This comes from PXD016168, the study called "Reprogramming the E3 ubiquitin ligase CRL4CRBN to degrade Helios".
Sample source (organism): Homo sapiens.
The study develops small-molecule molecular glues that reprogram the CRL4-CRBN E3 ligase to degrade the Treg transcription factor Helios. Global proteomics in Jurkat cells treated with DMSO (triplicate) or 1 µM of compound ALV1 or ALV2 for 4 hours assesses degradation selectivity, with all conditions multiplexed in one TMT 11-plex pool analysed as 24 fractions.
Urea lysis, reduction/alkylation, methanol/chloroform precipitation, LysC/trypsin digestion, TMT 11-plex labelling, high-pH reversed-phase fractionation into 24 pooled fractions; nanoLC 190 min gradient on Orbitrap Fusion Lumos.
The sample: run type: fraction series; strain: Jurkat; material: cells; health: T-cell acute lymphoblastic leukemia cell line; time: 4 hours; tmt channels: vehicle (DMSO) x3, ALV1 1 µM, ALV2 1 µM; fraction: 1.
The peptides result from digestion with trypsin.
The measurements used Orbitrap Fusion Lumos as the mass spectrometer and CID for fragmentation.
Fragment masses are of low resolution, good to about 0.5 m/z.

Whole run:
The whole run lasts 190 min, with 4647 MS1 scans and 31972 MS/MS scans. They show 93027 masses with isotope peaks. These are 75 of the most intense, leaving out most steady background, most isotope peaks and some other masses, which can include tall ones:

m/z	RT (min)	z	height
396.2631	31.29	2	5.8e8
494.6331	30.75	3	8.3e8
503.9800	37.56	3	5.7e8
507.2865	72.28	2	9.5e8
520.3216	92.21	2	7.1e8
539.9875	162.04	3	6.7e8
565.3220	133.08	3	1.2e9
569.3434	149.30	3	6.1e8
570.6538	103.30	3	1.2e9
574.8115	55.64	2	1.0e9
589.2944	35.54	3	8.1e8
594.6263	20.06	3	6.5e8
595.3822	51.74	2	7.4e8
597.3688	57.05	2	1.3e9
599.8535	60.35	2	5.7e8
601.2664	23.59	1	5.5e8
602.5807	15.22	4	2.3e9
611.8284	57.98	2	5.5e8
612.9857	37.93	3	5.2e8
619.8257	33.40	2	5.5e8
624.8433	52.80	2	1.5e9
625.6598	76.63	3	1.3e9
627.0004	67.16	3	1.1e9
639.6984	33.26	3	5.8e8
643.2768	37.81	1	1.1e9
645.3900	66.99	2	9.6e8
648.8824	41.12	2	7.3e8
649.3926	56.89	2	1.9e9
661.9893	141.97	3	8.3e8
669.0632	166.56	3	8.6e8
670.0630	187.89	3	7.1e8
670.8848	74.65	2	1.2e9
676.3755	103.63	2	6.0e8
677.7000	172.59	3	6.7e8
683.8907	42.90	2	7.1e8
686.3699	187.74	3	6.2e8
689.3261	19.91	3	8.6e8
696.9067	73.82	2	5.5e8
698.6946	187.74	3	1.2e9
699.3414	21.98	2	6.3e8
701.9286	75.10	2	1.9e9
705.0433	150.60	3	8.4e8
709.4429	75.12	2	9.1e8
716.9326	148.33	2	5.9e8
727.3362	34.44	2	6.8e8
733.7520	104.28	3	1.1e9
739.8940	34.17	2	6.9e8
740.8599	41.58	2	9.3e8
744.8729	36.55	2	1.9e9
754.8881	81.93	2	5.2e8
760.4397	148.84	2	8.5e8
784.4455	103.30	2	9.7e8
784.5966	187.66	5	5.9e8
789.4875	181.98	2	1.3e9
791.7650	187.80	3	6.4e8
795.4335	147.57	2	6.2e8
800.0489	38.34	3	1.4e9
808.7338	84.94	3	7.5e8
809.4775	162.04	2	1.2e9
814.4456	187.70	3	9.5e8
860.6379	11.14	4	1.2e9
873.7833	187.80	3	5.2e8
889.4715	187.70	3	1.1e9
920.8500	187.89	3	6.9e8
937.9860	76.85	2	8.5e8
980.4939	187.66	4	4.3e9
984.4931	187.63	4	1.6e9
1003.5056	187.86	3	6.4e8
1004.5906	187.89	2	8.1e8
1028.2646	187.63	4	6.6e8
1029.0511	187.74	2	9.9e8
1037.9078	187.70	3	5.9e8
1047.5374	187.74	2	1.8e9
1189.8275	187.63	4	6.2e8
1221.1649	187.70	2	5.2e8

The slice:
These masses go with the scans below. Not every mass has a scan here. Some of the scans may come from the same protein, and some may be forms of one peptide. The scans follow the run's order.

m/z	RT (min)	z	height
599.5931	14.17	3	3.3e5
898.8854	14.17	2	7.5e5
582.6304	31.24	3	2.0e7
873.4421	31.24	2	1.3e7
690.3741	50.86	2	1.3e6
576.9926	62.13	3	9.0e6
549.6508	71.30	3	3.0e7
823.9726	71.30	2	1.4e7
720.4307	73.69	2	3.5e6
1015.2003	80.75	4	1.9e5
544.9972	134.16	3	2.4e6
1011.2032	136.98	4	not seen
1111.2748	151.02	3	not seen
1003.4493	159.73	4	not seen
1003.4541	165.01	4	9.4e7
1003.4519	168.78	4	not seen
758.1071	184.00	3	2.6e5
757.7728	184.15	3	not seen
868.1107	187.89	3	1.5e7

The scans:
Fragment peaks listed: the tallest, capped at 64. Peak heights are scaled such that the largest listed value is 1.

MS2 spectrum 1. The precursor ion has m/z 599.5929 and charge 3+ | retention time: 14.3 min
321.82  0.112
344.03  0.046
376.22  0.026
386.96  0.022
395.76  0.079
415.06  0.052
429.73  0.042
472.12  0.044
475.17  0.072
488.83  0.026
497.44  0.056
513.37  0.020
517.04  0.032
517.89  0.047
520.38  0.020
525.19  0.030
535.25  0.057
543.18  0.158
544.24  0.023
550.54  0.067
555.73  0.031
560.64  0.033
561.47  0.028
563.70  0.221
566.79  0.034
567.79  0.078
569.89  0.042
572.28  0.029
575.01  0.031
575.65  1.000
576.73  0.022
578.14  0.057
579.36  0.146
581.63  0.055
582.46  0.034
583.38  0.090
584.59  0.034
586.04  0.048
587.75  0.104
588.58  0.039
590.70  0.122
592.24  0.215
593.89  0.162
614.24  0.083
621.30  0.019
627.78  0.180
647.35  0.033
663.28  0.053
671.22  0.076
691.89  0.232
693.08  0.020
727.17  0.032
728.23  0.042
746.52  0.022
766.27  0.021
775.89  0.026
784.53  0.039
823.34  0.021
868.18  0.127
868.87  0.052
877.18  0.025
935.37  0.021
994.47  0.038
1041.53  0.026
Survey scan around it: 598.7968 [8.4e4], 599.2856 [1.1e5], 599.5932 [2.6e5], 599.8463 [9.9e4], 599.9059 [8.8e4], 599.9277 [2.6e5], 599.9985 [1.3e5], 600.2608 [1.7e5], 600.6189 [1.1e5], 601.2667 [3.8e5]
Ion assignments: y6 (647.35) | y12^2+ (535.25) | y13^2+ +G (563.70) | y14^2+ +G (592.24) | y15^2+ +A (627.78) | y16^2+ +A (663.28) | y17^2+ +G (691.89) | b3 +[+42.0106]-ADD (344.03) | b4 +A (415.06) | b5 +G (472.12) | b6 +A (543.18) | b7 +A (614.24) | b8 +G (671.22) | b9 +G (728.23) | b15^2+ (575.65) | y4-H2O (475.17) | b6-H2O (525.19) | precursor-H2O^3+ (593.89) | b6 isotope (544.24)
Assignment: [+42.0106]-ADDAGAAGGPGGPGGPGM[+15.9949]GNR (confidence 0.99)
Source protein: Small ribosomal subunit protein uS5 (RPS2, P15880)

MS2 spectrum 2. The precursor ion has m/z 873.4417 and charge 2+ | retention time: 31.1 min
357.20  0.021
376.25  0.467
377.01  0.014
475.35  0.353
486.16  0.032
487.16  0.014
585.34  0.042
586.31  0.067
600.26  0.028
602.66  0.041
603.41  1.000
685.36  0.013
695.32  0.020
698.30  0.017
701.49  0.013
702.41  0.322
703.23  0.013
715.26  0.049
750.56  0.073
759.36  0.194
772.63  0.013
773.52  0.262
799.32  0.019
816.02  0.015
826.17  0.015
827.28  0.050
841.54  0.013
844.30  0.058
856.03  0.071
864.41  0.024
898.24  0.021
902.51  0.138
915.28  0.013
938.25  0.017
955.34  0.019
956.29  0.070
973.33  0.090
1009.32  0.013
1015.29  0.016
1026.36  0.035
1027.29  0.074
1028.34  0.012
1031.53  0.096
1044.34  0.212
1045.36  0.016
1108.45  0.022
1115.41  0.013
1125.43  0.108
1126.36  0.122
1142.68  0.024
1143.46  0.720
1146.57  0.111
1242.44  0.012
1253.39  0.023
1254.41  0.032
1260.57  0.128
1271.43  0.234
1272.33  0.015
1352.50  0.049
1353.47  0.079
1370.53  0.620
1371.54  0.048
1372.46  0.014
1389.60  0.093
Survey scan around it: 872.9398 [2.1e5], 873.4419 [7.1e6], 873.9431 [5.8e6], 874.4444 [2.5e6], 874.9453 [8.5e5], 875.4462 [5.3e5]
Ion assignments: y1 +K[+229.1629] (376.25) | y2 +V (475.35) | y3 +Q (603.41) | y4 +V (702.41) | y5 +A (773.52) | y6 +E (902.51) | y7 +E (1031.53) | y8 +D (1146.57) | y9 +N (1260.57) | y10 +E (1389.60) | y10^2+ (695.32) | y11^2+ +Q (759.36) | b3 +DIQ (357.20) | b4 +E (486.16) | b5 +N (600.26) | b6 +D (715.26) | b7 +E (844.30) | b8 +E (973.33) | b9 +A (1044.34) | b10 +V (1143.46) | b11 +Q (1271.43) | b12 +V (1370.53) | y3-H2O (585.34) | y3-NH3 (586.31) | b7-NH3 (827.28) | b8-H2O (955.34) | b8-NH3 (956.29) | b9-H2O (1026.36) | b9-NH3 (1027.29) | b10-H2O (1125.43) | b10-NH3 (1126.36) | b11-H2O (1253.39) | b11-NH3 (1254.41) | b12-H2O (1352.50) | b12-NH3 (1353.47) | precursor-H2O^2+ (864.41) | b4 isotope (487.16) | y4 isotope (703.23) | b9-NH3 isotope (1028.34) | b9 isotope (1045.36) | b11 isotope (1272.33) | b12 isotope (1371.54)
Assignment: DIQENDEEAVQVK[+229.1629] (confidence 0.99)
Source protein: 26S proteasome non-ATPase regulatory subunit 11 (PSMD11, O00231)

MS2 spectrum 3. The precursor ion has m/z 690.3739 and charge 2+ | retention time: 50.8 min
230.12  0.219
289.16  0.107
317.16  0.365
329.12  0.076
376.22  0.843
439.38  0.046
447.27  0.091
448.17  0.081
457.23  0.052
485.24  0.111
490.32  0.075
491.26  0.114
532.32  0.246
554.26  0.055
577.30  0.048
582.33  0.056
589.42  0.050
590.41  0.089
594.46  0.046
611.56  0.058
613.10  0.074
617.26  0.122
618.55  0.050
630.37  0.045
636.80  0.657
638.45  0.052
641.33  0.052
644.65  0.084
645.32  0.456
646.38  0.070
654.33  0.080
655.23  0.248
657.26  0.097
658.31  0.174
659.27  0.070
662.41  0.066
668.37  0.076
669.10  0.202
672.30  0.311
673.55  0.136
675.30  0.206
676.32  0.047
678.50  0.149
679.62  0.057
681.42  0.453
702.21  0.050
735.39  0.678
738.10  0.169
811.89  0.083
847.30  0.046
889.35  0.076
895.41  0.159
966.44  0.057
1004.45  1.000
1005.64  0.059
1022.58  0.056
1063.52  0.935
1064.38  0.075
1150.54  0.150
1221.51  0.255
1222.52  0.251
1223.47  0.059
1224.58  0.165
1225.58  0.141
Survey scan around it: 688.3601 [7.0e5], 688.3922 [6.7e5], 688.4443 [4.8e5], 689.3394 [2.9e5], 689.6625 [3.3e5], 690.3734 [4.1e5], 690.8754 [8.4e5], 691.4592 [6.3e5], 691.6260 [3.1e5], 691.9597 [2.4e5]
Ion assignments: y1 +K[+229.1629] (376.22) | y2 +D (491.26) | y3 +F (638.45) | y4 +P (735.39) | y5 +C[+57.0215] (895.41) | y6 +A (966.44) | y7 +P (1063.52) | y7^2+ (532.32) | b1 +[+229.1629]-S (317.16) | b3 +PA (485.24) | b4 +C[+57.0215] (645.32) | b6 +PF (889.35) | b7 +D (1004.45) | a1 (289.16) | a3 (457.23) | a4 (617.26) | precursor-H2O^2+ (681.42) | b4 isotope (646.38) | b7 isotope (1005.64) | y7 isotope (1064.38)
Assignment: [+229.1629]-SPAC[+57.0215]PFDK[+229.1629] (confidence 0.99)
Source protein: Transcription regulator protein BACH2 (BACH2, Q9BYV9)

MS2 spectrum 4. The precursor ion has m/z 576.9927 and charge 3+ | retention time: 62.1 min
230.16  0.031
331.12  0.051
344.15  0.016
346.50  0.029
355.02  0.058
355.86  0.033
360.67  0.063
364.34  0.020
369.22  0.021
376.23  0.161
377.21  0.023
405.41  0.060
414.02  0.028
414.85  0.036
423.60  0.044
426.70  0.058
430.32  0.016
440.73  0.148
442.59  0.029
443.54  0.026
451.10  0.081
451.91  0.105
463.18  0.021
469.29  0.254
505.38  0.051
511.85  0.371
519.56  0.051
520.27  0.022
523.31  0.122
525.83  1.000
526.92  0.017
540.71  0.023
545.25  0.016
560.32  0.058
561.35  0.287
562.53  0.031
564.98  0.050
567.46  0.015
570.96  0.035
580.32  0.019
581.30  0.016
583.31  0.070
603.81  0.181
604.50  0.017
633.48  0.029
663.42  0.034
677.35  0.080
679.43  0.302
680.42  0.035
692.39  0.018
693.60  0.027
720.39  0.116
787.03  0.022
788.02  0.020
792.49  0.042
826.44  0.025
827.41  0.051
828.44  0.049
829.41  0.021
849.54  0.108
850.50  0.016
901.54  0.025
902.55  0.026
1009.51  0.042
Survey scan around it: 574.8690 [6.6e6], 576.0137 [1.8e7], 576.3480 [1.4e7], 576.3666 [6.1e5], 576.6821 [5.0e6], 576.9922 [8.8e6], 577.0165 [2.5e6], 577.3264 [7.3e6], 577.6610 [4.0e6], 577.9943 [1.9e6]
Ion assignments: y1 +K[+229.1629] (376.23) | y2 +F (523.31) | y3 +G (580.32) | y4 +V (679.43) | y5 +L (792.49) | y6 +G (849.54) | y7 +C[+57.0215] (1009.51) | y11^2+ (693.60) | b1 +[+229.1629]-N (344.15) | b4 +PAA (583.31) | b5 +H (720.39) | b5^2+ (360.67) | b6^2+ +C[+57.0215] (440.73) | b7^2+ +G (469.29) | b8^2+ +L (525.83) | b10^2+ +VG (603.81) | b11^2+ +F (677.35) | y1 isotope (377.21) | y4 isotope (680.42) | y6 isotope (850.50)
Assignment: [+229.1629]-NPAAHC[+57.0215]GLVGFK[+229.1629] (confidence 0.99)
Source protein: Glutamyl-tRNA(Gln) amidotransferase subunit A, mitochondrial (QRSL1, Q9H0R6)

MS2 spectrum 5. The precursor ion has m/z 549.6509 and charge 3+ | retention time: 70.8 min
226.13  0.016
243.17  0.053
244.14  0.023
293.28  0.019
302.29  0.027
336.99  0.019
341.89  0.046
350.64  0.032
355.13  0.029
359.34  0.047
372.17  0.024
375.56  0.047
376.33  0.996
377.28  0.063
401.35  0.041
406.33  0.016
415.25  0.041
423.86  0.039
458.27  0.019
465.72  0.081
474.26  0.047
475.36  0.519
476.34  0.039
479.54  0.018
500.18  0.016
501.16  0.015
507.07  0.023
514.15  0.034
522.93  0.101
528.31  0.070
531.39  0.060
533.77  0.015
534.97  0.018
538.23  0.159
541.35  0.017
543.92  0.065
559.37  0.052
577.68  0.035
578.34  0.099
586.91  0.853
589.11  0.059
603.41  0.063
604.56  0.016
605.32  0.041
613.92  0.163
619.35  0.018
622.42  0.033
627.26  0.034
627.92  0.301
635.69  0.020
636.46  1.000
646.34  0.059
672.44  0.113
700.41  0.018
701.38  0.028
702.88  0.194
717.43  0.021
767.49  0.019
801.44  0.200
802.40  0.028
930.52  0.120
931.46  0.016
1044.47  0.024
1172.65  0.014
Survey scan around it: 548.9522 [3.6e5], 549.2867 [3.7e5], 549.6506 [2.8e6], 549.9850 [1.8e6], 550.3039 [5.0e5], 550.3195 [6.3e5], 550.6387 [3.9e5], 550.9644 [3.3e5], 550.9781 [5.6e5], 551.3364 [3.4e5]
Ion assignments: y1 +K[+229.1629] (376.33) | y2 +V (475.36) | y3 +Q (603.41) | y3^2+ (302.29) | y4 +N (717.43) | y5^2+ +E (423.86) | b3 +[+229.1629]-DLT (559.37) | b4 +L (672.44) | b5 +E (801.44) | b5^2+ (401.35) | b6 +E (930.52) | b6^2+ (465.72) | b7 +N (1044.47) | b7^2+ (522.93) | b8 +Q (1172.65) | b8^2+ (586.91) | b9^2+ +V (636.46) | a3 (531.39) | y1 isotope (377.28) | y2 isotope (476.34) | y3 isotope (604.56) | b5 isotope (802.40) | b6 isotope (931.46)
Assignment: [+229.1629]-DLTLEENQVK[+229.1629] (confidence 0.99)
Source protein: Structural maintenance of chromosomes protein 1A (SMC1A, Q14683)

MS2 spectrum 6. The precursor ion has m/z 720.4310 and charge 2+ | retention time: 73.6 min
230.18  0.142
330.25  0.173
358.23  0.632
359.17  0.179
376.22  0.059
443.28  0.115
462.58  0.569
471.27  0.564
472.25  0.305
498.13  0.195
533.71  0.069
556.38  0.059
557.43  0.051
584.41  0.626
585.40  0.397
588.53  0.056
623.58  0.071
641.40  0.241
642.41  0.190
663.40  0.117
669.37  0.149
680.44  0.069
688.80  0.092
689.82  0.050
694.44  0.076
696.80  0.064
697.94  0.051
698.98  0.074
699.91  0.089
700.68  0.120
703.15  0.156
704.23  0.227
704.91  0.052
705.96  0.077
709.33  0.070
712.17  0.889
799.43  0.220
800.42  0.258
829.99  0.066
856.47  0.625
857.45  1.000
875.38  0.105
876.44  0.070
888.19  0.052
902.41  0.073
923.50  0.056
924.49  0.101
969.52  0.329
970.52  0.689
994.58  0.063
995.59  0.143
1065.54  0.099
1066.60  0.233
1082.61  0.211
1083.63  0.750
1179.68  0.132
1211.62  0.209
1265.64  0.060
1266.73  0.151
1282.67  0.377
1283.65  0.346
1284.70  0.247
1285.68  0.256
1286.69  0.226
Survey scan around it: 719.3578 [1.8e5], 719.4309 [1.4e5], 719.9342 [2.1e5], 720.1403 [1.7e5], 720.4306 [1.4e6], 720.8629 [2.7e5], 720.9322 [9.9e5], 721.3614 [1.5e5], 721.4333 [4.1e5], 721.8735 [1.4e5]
Ion assignments: y8 (799.43) | y9 +G (856.47) | y10 +L (969.52) | y11 +L (1082.61) | b1 +[+229.1629]-Q (358.23) | b2 +L (471.27) | b3 +L (584.41) | b4 +G (641.40) | b7 +PNA (923.50) | b8 +A (994.58) | b9 +A (1065.54) | b11 +LS (1265.64) | a1 (330.25) | a2 (443.28) | a3 (556.38) | b1 isotope (359.17)
Assignment: [+229.1629]-QLLGPNAAALSR (confidence 0.99)
Source protein: Pleckstrin homology domain-containing family G member 2 (PLEKHG2, Q9H7P9)

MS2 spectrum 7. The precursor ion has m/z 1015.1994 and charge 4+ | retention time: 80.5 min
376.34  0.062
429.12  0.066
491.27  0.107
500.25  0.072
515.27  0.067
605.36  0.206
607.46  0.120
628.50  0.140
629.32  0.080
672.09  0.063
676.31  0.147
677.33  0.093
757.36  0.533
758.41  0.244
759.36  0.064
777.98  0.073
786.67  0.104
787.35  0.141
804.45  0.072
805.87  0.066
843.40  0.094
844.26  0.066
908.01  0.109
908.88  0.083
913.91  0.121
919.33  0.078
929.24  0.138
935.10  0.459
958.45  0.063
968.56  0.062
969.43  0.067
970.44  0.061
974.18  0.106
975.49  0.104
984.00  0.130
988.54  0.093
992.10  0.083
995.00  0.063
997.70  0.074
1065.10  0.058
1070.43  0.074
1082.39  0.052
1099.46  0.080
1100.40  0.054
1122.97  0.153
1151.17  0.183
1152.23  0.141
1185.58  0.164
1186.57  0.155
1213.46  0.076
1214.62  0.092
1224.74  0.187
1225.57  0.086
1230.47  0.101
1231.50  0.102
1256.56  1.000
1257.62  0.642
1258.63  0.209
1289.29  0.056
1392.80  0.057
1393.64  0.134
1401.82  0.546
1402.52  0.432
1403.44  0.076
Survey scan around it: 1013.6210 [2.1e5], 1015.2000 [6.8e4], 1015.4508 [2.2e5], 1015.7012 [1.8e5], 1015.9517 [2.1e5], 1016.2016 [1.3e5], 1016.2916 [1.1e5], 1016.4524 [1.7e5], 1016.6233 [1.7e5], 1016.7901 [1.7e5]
Ion assignments: y1 +K[+229.1629] (376.34) | y2 +D (491.27) | y3 +N (605.36) | y4 +A (676.31) | y5 +Q (804.45) | y6 +D (919.33) | y7 +M[+31.9898] (1082.39) | y8 +M (1213.46) | y8^2+ (607.46) | y12^2+ (843.40) | y16^2+ (1065.10) | y18^2+ +GD (1151.17) | y19^2+ +M[+15.9949] (1224.74) | y20^2+ +E (1289.29) | y22^2+ +PQ (1401.82) | b3 +[+229.1629]-EGV (515.27) | b4 +I (628.50) | b5 +E (757.36) | b7 +PD (969.43) | b8 +T (1070.43) | b9 +D (1185.58) | b10 +A (1256.56) | b13^2+ +PQE (805.87) | y13^2+ or b15^2+ (908.01) | y17^2+ or b19^2+ (1122.97) | b5 isotope (758.41) | b9 isotope (1186.57) | b10 isotope (1257.62)
Assignment: [+229.1629]-EGVIEPDTDAPQEM[+15.9949]GDENAEITEEMM[+31.9898]DQANDK[+229.1629] (confidence 0.70); else [+229.1629]-EGVIEPDTDAPQEM[+15.9949]GDENAEITEEM[+31.9898]MDQANDK[+229.1629] (confidence 0.20)
Same sequence; the site is what is uncertain.
Source protein: Hsc70-interacting protein (ST13, P50502)

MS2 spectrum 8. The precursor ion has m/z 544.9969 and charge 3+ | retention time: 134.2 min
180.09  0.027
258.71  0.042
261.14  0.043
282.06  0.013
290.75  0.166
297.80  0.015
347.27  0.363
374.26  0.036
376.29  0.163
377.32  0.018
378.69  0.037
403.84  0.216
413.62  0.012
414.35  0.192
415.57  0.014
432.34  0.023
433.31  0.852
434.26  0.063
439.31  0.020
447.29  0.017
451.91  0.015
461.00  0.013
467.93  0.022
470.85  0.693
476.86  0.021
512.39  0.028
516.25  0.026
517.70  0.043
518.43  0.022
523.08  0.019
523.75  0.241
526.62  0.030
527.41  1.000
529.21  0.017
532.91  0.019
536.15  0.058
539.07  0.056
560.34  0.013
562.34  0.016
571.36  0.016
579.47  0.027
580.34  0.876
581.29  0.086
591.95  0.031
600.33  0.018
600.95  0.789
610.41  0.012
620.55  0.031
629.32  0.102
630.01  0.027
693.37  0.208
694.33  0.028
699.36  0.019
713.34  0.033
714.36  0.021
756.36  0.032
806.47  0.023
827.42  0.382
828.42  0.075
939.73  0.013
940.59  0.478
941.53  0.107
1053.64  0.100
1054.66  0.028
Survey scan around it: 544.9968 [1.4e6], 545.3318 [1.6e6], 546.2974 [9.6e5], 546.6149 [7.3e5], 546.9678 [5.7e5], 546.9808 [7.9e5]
Ion assignments: y1 +K[+229.1629] (376.29) | y2 +G (433.31) | y3 +M[+15.9949] (580.34) | y3^2+ (290.75) | y4 +L (693.37) | y4^2+ (347.27) | y5 +L (806.47) | y5^2+ (403.84) | y7^2+ +GA (467.93) | b3 +[+229.1629]-LLD (571.36) | b5 +QG (756.36) | b5^2+ (378.69) | b6 +A (827.42) | b6^2+ (414.35) | b7 +L (940.59) | b7^2+ (470.85) | b8 +L (1053.64) | b8^2+ (527.41) | b9^2+ +M[+15.9949] (600.95) | b10^2+ +G (629.32) | b8-H2O^2+ (518.43) | b9-H2O^2+ (591.95) | b10-H2O^2+ (620.55) | y1 isotope (377.32) | y2 isotope (434.26) | y3 isotope (581.29) | y4 isotope (694.33) | b6 isotope (828.42) | b7 isotope (941.53) | b8 isotope (1054.66)
Assignment: [+229.1629]-LLDQGALLM[+15.9949]GK[+229.1629] (confidence 0.99)
Source protein: Glutamyl-tRNA(Gln) amidotransferase subunit A, mitochondrial (QRSL1, Q9H0R6)

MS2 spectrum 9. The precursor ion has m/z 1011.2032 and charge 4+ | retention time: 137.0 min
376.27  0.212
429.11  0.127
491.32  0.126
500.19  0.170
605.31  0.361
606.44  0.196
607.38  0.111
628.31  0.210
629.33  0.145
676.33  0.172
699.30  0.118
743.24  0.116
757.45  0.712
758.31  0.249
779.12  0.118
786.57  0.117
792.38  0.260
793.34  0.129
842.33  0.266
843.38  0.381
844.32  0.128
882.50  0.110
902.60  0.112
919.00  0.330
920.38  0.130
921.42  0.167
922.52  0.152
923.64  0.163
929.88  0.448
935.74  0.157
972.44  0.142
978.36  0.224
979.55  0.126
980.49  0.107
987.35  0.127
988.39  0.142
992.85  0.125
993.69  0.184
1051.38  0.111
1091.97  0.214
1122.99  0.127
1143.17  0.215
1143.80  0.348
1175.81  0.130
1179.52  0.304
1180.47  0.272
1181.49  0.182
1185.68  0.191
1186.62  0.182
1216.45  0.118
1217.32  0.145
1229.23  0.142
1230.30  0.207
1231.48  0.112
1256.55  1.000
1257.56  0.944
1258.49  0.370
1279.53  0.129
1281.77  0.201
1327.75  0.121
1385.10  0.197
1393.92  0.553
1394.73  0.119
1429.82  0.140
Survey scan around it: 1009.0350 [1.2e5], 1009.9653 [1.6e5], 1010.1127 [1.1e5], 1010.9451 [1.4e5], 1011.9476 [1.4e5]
Ion assignments: y1 +K[+229.1629] (376.27) | y2 +D (491.32) | y3 +N (605.31) | y4 +A (676.33) | y18^2+ (1143.17) | y19^2+ +M[+15.9949] (1216.45) | y22^2+ +PQE (1393.92) | b4 (628.31) | b5 +E (757.45) | b9 (1185.68) | b10 +A (1256.55) | b19^2+ (1122.99) | y8-H2O (1179.52) | b5 isotope (758.31) | b10 isotope (1257.56)
Assignment: [+229.1629]-EGVIEPDTDAPQEM[+15.9949]GDENAEITEEMM[+15.9949]DQANDK[+229.1629] (confidence 0.35); else [+229.1629]-EGVIEPDTDAPQEM[+15.9949]GDENAEITEEM[+15.9949]MDQANDK[+229.1629] (confidence 0.30); else [+229.1629]-EGVIEPDTDAPQEMGDENAEITEEM[+15.9949]M[+15.9949]DQANDK[+229.1629] (confidence 0.25)
Same sequence; the site is what is uncertain.
Source protein: Hsc70-interacting protein (ST13, P50502)

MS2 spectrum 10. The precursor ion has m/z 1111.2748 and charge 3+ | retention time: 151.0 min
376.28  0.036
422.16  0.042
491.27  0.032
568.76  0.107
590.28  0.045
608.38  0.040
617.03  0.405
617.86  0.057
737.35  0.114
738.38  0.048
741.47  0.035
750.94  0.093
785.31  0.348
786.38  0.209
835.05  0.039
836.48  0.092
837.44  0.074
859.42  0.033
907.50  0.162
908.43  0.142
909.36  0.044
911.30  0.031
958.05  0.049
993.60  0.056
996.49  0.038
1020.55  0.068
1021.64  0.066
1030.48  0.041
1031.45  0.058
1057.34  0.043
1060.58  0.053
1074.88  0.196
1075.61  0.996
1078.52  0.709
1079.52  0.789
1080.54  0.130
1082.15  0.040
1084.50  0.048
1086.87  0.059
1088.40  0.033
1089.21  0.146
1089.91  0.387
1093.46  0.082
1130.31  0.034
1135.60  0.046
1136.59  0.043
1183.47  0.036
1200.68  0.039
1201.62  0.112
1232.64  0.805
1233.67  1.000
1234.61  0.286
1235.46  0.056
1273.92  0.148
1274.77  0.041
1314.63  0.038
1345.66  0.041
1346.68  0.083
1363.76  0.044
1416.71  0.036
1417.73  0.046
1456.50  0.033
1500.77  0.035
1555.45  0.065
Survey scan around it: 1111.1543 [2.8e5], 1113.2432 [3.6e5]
Ion assignments: y1 +K[+229.1629] (376.28) | y4 +HEV (741.47) | y8 (1135.60) | y8^2+ (568.76) | y9 +P (1232.64) | y9^2+ (617.03) | y10 +L (1345.66) | y11 +A (1416.71) | y22^2+ (1273.92) | b5 (785.31) | b12 (1500.77) | b12^2+ (750.94) | b16^2+ (958.05) | b17^2+ +A (993.60) | y7-H2O (1020.55) | b8-H2O (1060.58) | b14-H2O^2+ (835.05) | b19-H2O^2+ (1089.91) | y15-NH3^2+ or y15-H2O^2+ (907.50) | b8 or y18^2+ (1078.52) | b5 isotope (786.38)
Assignment: [+229.1629]-EPEAEPPVPPQ[+0.9840]VSVEVALPPPAEHEVK[+229.1629] via the M+1 peak (confidence 0.55); else [+229.1629]-EPEAEPPVPPQVSVEVALPPPAEHEVK[+229.1629] via the M+2 peak (confidence 0.35)
The 1 Da shift has two readings: isotope or deamidation.
Source protein: Apoptotic chromatin condensation inducer in the nucleus (ACIN1, Q9UKV3)

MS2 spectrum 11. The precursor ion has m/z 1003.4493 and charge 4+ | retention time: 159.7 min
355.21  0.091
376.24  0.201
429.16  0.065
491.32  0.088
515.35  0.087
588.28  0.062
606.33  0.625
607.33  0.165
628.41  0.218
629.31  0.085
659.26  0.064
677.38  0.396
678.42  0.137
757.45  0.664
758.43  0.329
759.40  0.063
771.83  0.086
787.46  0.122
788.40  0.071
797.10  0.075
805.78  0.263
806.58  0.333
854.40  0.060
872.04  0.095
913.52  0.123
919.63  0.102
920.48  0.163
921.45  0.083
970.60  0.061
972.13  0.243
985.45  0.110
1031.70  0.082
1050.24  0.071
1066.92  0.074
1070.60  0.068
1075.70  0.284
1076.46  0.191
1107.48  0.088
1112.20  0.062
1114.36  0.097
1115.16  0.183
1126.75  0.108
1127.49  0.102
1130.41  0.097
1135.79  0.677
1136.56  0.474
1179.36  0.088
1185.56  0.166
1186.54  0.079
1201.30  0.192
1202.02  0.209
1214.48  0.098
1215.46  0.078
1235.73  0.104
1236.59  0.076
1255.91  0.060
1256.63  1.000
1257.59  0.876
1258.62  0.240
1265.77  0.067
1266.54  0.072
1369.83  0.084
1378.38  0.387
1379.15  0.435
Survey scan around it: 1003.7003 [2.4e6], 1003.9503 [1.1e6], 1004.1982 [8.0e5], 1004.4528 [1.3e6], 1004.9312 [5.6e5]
Ion assignments: y1 +K[+229.1629] (376.24) | y2 +D (491.32) | y3 +N[+0.9840] (606.33) | y4 +A (677.38) | y6 +DQ (920.48) | y18^2+ (1135.79) | y19^2+ +M (1201.30) | y20^2+ +E (1265.77) | y22^2+ +PQ (1378.38) | b3 +[+229.1629]-EGV (515.35) | b4 +I (628.41) | b5 +E (757.45) | b6 +P (854.40) | b8 +DT (1070.60) | b9 +D (1185.56) | b10 +A (1256.63) | b20^2+ (1179.36) | b21^2+ +I (1235.73) | y3-H2O (588.28) | y5-H2O (787.46) | y3 isotope (607.33) | b4 isotope (629.31) | y4 isotope (678.42) | b5 isotope (758.43) | y6 isotope (921.45) | b9 isotope (1186.54) | b10 isotope (1257.59)
Assignment: [+229.1629]-EGVIEPDTDAPQEMGDENAEITEEMMDQAN[+0.9840]DK[+229.1629] (confidence 0.98)
Source protein: Hsc70-interacting protein (ST13, P50502)

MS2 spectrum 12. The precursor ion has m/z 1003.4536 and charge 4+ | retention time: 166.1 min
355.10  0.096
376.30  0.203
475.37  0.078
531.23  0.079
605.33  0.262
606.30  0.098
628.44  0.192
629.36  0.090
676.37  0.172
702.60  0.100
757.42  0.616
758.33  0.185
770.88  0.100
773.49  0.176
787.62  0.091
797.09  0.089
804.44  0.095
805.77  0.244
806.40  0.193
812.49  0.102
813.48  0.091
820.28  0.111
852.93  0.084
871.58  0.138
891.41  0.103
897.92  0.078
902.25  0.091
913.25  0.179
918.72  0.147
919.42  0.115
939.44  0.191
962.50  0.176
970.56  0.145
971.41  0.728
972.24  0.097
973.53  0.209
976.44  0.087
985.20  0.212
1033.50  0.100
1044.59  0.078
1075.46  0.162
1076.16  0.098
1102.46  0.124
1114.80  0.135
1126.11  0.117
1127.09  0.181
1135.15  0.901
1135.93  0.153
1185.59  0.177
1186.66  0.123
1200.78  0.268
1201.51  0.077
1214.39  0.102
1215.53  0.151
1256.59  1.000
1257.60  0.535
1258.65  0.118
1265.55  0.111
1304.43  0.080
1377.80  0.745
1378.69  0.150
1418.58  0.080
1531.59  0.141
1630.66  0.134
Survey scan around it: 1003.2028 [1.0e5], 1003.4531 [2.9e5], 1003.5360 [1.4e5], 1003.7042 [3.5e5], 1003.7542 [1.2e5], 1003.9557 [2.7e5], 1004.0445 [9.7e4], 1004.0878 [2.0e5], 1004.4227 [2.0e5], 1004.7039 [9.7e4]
Ion assignments: y1 +K[+229.1629] (376.30) | y3 +ND (605.33) | y4 +A (676.37) | y5 +Q (804.44) | y6 +D (919.42) | y11^2+ (770.88) | y18^2+ (1135.15) | y19^2+ +M (1200.78) | y22^2+ +PQE (1377.80) | b4 (628.44) | b5 +E (757.42) | b9 (1185.59) | b10 +A (1256.59) | b14^2+ (871.58) | b19^2+ (1114.80) | y7-NH3 (1033.50) | y18-H2O^2+ (1126.11) | y3 isotope (606.30) | b4 isotope (629.36) | b5 isotope (758.33) | b9 isotope (1186.66) | b10 isotope (1257.60)
Assignment: [+229.1629]-EGVIEPDTDAPQEMGDENAEITEEMMDQANDK[+229.1629] via the M+1 peak (confidence 0.85)
Source protein: Hsc70-interacting protein (ST13, P50502)

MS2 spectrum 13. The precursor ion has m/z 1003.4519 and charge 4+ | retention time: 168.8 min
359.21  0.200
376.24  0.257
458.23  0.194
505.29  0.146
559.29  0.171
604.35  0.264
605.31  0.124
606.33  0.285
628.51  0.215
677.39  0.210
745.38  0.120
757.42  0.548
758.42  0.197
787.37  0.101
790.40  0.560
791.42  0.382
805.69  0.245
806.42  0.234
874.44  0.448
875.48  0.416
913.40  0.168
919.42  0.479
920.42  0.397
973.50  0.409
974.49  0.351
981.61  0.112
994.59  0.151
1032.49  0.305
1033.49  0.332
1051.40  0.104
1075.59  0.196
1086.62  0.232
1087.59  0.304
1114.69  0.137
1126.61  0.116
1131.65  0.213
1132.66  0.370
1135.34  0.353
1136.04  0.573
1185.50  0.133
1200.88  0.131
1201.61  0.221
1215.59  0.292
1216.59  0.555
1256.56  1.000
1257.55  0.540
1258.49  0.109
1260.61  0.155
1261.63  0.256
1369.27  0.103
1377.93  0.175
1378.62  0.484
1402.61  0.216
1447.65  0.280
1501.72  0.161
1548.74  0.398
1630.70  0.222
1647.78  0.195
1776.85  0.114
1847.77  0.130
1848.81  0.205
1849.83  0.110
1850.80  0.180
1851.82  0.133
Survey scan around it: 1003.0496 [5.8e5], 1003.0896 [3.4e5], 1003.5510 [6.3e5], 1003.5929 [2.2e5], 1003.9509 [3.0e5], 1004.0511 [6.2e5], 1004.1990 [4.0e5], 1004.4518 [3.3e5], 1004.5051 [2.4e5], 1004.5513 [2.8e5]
Ion assignments: y1 +K[+229.1629] (376.24) | y3 +N[+0.9840]D (606.33) | y4 +A (677.39) | y6 +DQ (920.42) | y7 +M (1051.40) | y18^2+ (1135.34) | y19^2+ +M (1200.88) | y22^2+ +PQE (1377.93) | b1 +[+229.1629]-E (359.21) | b4 +GVI (628.51) | b5 +E (757.42) | b9 (1185.50) | b10 +A (1256.56) | b19^2+ (1114.69) | y5-H2O (787.37) | y7-H2O (1033.49) | y18-H2O^2+ (1126.61) | y22-H2O^2+ (1369.27) | b5 isotope (758.42) | b10 isotope (1257.55)
Assignment: [+229.1629]-EGVIEPDTDAPQEMGDENAEITEEMMDQAN[+0.9840]DK[+229.1629] (confidence 0.50); else [+229.1629]-EGVIEPDTDAPQEMGDENAEITEEMMDQANDK[+229.1629] via the M+1 peak (confidence 0.20); else [+229.1629]-EGVIEPDTDAPQEMGDEN[+0.9840]AEITEEMMDQANDK[+229.1629] (confidence 0.10); else [+229.1629]-EGVIEPDTDAPQEMGDENAEITEEMMDQ[+0.9840]ANDK[+229.1629] (confidence 0.05)
Source protein: Hsc70-interacting protein (ST13, P50502), if the peptide is right

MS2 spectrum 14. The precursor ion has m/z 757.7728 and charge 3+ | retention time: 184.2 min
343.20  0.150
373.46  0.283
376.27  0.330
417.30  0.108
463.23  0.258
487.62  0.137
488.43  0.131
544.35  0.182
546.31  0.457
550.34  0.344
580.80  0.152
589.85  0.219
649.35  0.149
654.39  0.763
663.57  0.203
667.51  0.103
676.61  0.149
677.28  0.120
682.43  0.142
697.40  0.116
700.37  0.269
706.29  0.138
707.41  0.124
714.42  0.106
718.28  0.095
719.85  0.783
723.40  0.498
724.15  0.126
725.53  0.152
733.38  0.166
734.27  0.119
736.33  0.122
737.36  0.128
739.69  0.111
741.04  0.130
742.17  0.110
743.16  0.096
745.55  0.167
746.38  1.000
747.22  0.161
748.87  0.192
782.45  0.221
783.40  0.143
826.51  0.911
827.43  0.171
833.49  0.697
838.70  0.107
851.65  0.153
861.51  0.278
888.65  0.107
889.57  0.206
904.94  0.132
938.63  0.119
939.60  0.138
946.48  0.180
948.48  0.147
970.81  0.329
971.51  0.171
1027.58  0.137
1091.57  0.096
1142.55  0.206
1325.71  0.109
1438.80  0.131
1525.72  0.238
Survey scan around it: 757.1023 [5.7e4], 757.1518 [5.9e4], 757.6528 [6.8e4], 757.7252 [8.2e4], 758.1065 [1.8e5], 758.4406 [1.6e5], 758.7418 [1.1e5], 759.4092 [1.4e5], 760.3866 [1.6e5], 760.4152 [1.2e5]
Ion assignments: y1 +K[+229.1629] (376.27) | y2 +S (463.23) | y3 +S (550.34) | y4 +V (649.35) | y5 +P (746.38) | y6 +S (833.49) | y6^2+ (417.30) | y7 +L (946.48) | y12^2+ (723.40) | b1 +[+229.1629]-L (343.20) | b5 (697.40) | b6 +E (826.51) | b9 +PPA (1091.57) | b9^2+ (546.31) | b10^2+ +S (589.85) | b11 +F (1325.71) | b11^2+ (663.57) | b12 +L (1438.80) | b12^2+ (719.85) | b13 +S (1525.72) | b15^2+ +PV (861.51) | b16^2+ +S (904.94) | b17^2+ +S (948.48) | b10-H2O^2+ (580.80) | b11-H2O^2+ (654.39) | b17-H2O^2+ (939.60) | y5 isotope (747.22) | b6 isotope (827.43)
Assignment: [+229.1629]-LPGTVEPPASFLSPVSSK[+229.1629] (confidence 0.99)
Source protein: GON-4-like protein (GON4L, Q3T8J9)

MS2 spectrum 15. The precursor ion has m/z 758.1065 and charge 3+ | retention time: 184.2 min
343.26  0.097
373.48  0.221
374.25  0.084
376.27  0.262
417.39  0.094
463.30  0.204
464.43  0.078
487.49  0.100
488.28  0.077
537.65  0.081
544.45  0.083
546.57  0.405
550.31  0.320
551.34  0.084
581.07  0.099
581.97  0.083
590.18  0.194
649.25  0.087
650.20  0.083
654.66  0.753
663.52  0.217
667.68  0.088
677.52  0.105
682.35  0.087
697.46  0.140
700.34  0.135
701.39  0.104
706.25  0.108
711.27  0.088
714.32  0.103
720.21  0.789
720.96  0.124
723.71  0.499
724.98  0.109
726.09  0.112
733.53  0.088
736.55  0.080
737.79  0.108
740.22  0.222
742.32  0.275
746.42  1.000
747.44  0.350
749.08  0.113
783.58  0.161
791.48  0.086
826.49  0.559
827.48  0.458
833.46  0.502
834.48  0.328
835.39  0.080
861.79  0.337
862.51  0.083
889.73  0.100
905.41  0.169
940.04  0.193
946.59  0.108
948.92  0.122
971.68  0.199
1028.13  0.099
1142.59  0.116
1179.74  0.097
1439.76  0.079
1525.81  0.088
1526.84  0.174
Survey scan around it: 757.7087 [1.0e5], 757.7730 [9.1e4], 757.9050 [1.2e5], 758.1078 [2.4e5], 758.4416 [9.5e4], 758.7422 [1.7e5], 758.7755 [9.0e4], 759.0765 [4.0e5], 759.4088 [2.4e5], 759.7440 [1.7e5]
Ion assignments: y1 +K[+229.1629] (376.27) | y2 +S (463.30) | y3 +S (550.31) | y4 +V (649.25) | y5 +P (746.42) | y6 +S (833.46) | y6^2+ (417.39) | y7 +L (946.59) | y12^2+ (723.71) | b1 +[+229.1629]-L (343.26) | b5 (697.46) | b6 +E (826.49) | b9^2+ +PPA (546.57) | b11^2+ +SF (663.52) | b12^2+ +L (720.21) | b13 +S (1525.81) | b15^2+ +PV (861.79) | b10-H2O^2+ (581.07) | b11-H2O^2+ (654.66) | y2 isotope (464.43) | y3 isotope (551.34) | y5 isotope (747.44) | y6 isotope (834.48)
Assignment: [+229.1629]-LPGTVEPPASFLSPVSSK[+229.1629] via the M+1 peak (confidence 0.99)
Source protein: GON-4-like protein (GON4L, Q3T8J9)

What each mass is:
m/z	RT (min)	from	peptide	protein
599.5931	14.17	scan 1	[+42.0106]-ADDAGAAGGPGGPGGPGM[+15.9949]GNR	RPS2
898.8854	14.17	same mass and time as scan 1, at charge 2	[+42.0106]-ADDAGAAGGPGGPGGPGM[+15.9949]GNR	RPS2
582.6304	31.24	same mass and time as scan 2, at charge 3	DIQENDEEAVQVK[+229.1629]	PSMD11
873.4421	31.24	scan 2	DIQENDEEAVQVK[+229.1629]	PSMD11
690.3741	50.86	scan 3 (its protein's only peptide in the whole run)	[+229.1629]-SPAC[+57.0215]PFDK[+229.1629]	BACH2 (rests on one peptide)
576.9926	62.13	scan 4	[+229.1629]-NPAAHC[+57.0215]GLVGFK[+229.1629]	QRSL1
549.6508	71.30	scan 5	[+229.1629]-DLTLEENQVK[+229.1629]	SMC1A
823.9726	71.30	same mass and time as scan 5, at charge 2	[+229.1629]-DLTLEENQVK[+229.1629]	SMC1A
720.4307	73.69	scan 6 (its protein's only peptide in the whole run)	[+229.1629]-QLLGPNAAALSR	PLEKHG2 (rests on one peptide)
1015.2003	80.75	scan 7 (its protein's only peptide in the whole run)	[+229.1629]-EGVIEPDTDAPQEM[+15.9949]GDENAEITEEMM[+31.9898]DQANDK[+229.1629] (site uncertain)	ST13 (rests on one peptide)
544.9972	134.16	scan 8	[+229.1629]-LLDQGALLM[+15.9949]GK[+229.1629]	QRSL1
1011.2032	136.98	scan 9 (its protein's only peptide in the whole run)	[+229.1629]-EGVIEPDTDAPQEM[+15.9949]GDENAEITEEMM[+15.9949]DQANDK[+229.1629] (site uncertain)	ST13 (rests on one peptide)
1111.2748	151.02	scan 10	[+229.1629]-EPEAEPPVPPQ[+0.9840]VSVEVALPPPAEHEVK[+229.1629] via the M+1 peak (uncertain)	ACIN1
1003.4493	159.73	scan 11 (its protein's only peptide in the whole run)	[+229.1629]-EGVIEPDTDAPQEMGDENAEITEEMMDQAN[+0.9840]DK[+229.1629]	ST13 (rests on one peptide)
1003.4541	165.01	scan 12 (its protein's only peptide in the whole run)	[+229.1629]-EGVIEPDTDAPQEMGDENAEITEEMMDQANDK[+229.1629] via the M+1 peak	ST13 (rests on one peptide)
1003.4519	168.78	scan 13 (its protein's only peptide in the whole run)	[+229.1629]-EGVIEPDTDAPQEMGDENAEITEEMMDQAN[+0.9840]DK[+229.1629] (only a guess)	ST13, if the peptide is right (rests on one peptide)
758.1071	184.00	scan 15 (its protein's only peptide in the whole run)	[+229.1629]-LPGTVEPPASFLSPVSSK[+229.1629] via the M+1 peak	GON4L (rests on one peptide)
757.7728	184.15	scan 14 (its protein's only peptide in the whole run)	[+229.1629]-LPGTVEPPASFLSPVSSK[+229.1629]	GON4L (rests on one peptide)
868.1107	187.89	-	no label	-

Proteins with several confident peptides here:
- Scans 4 and 8: 2 peptides of Glutamyl-tRNA(Gln) amidotransferase subunit A, mitochondrial (QRSL1, Q9H0R6). These scans cover residues 108-118 and 198-209 of its 528 residues.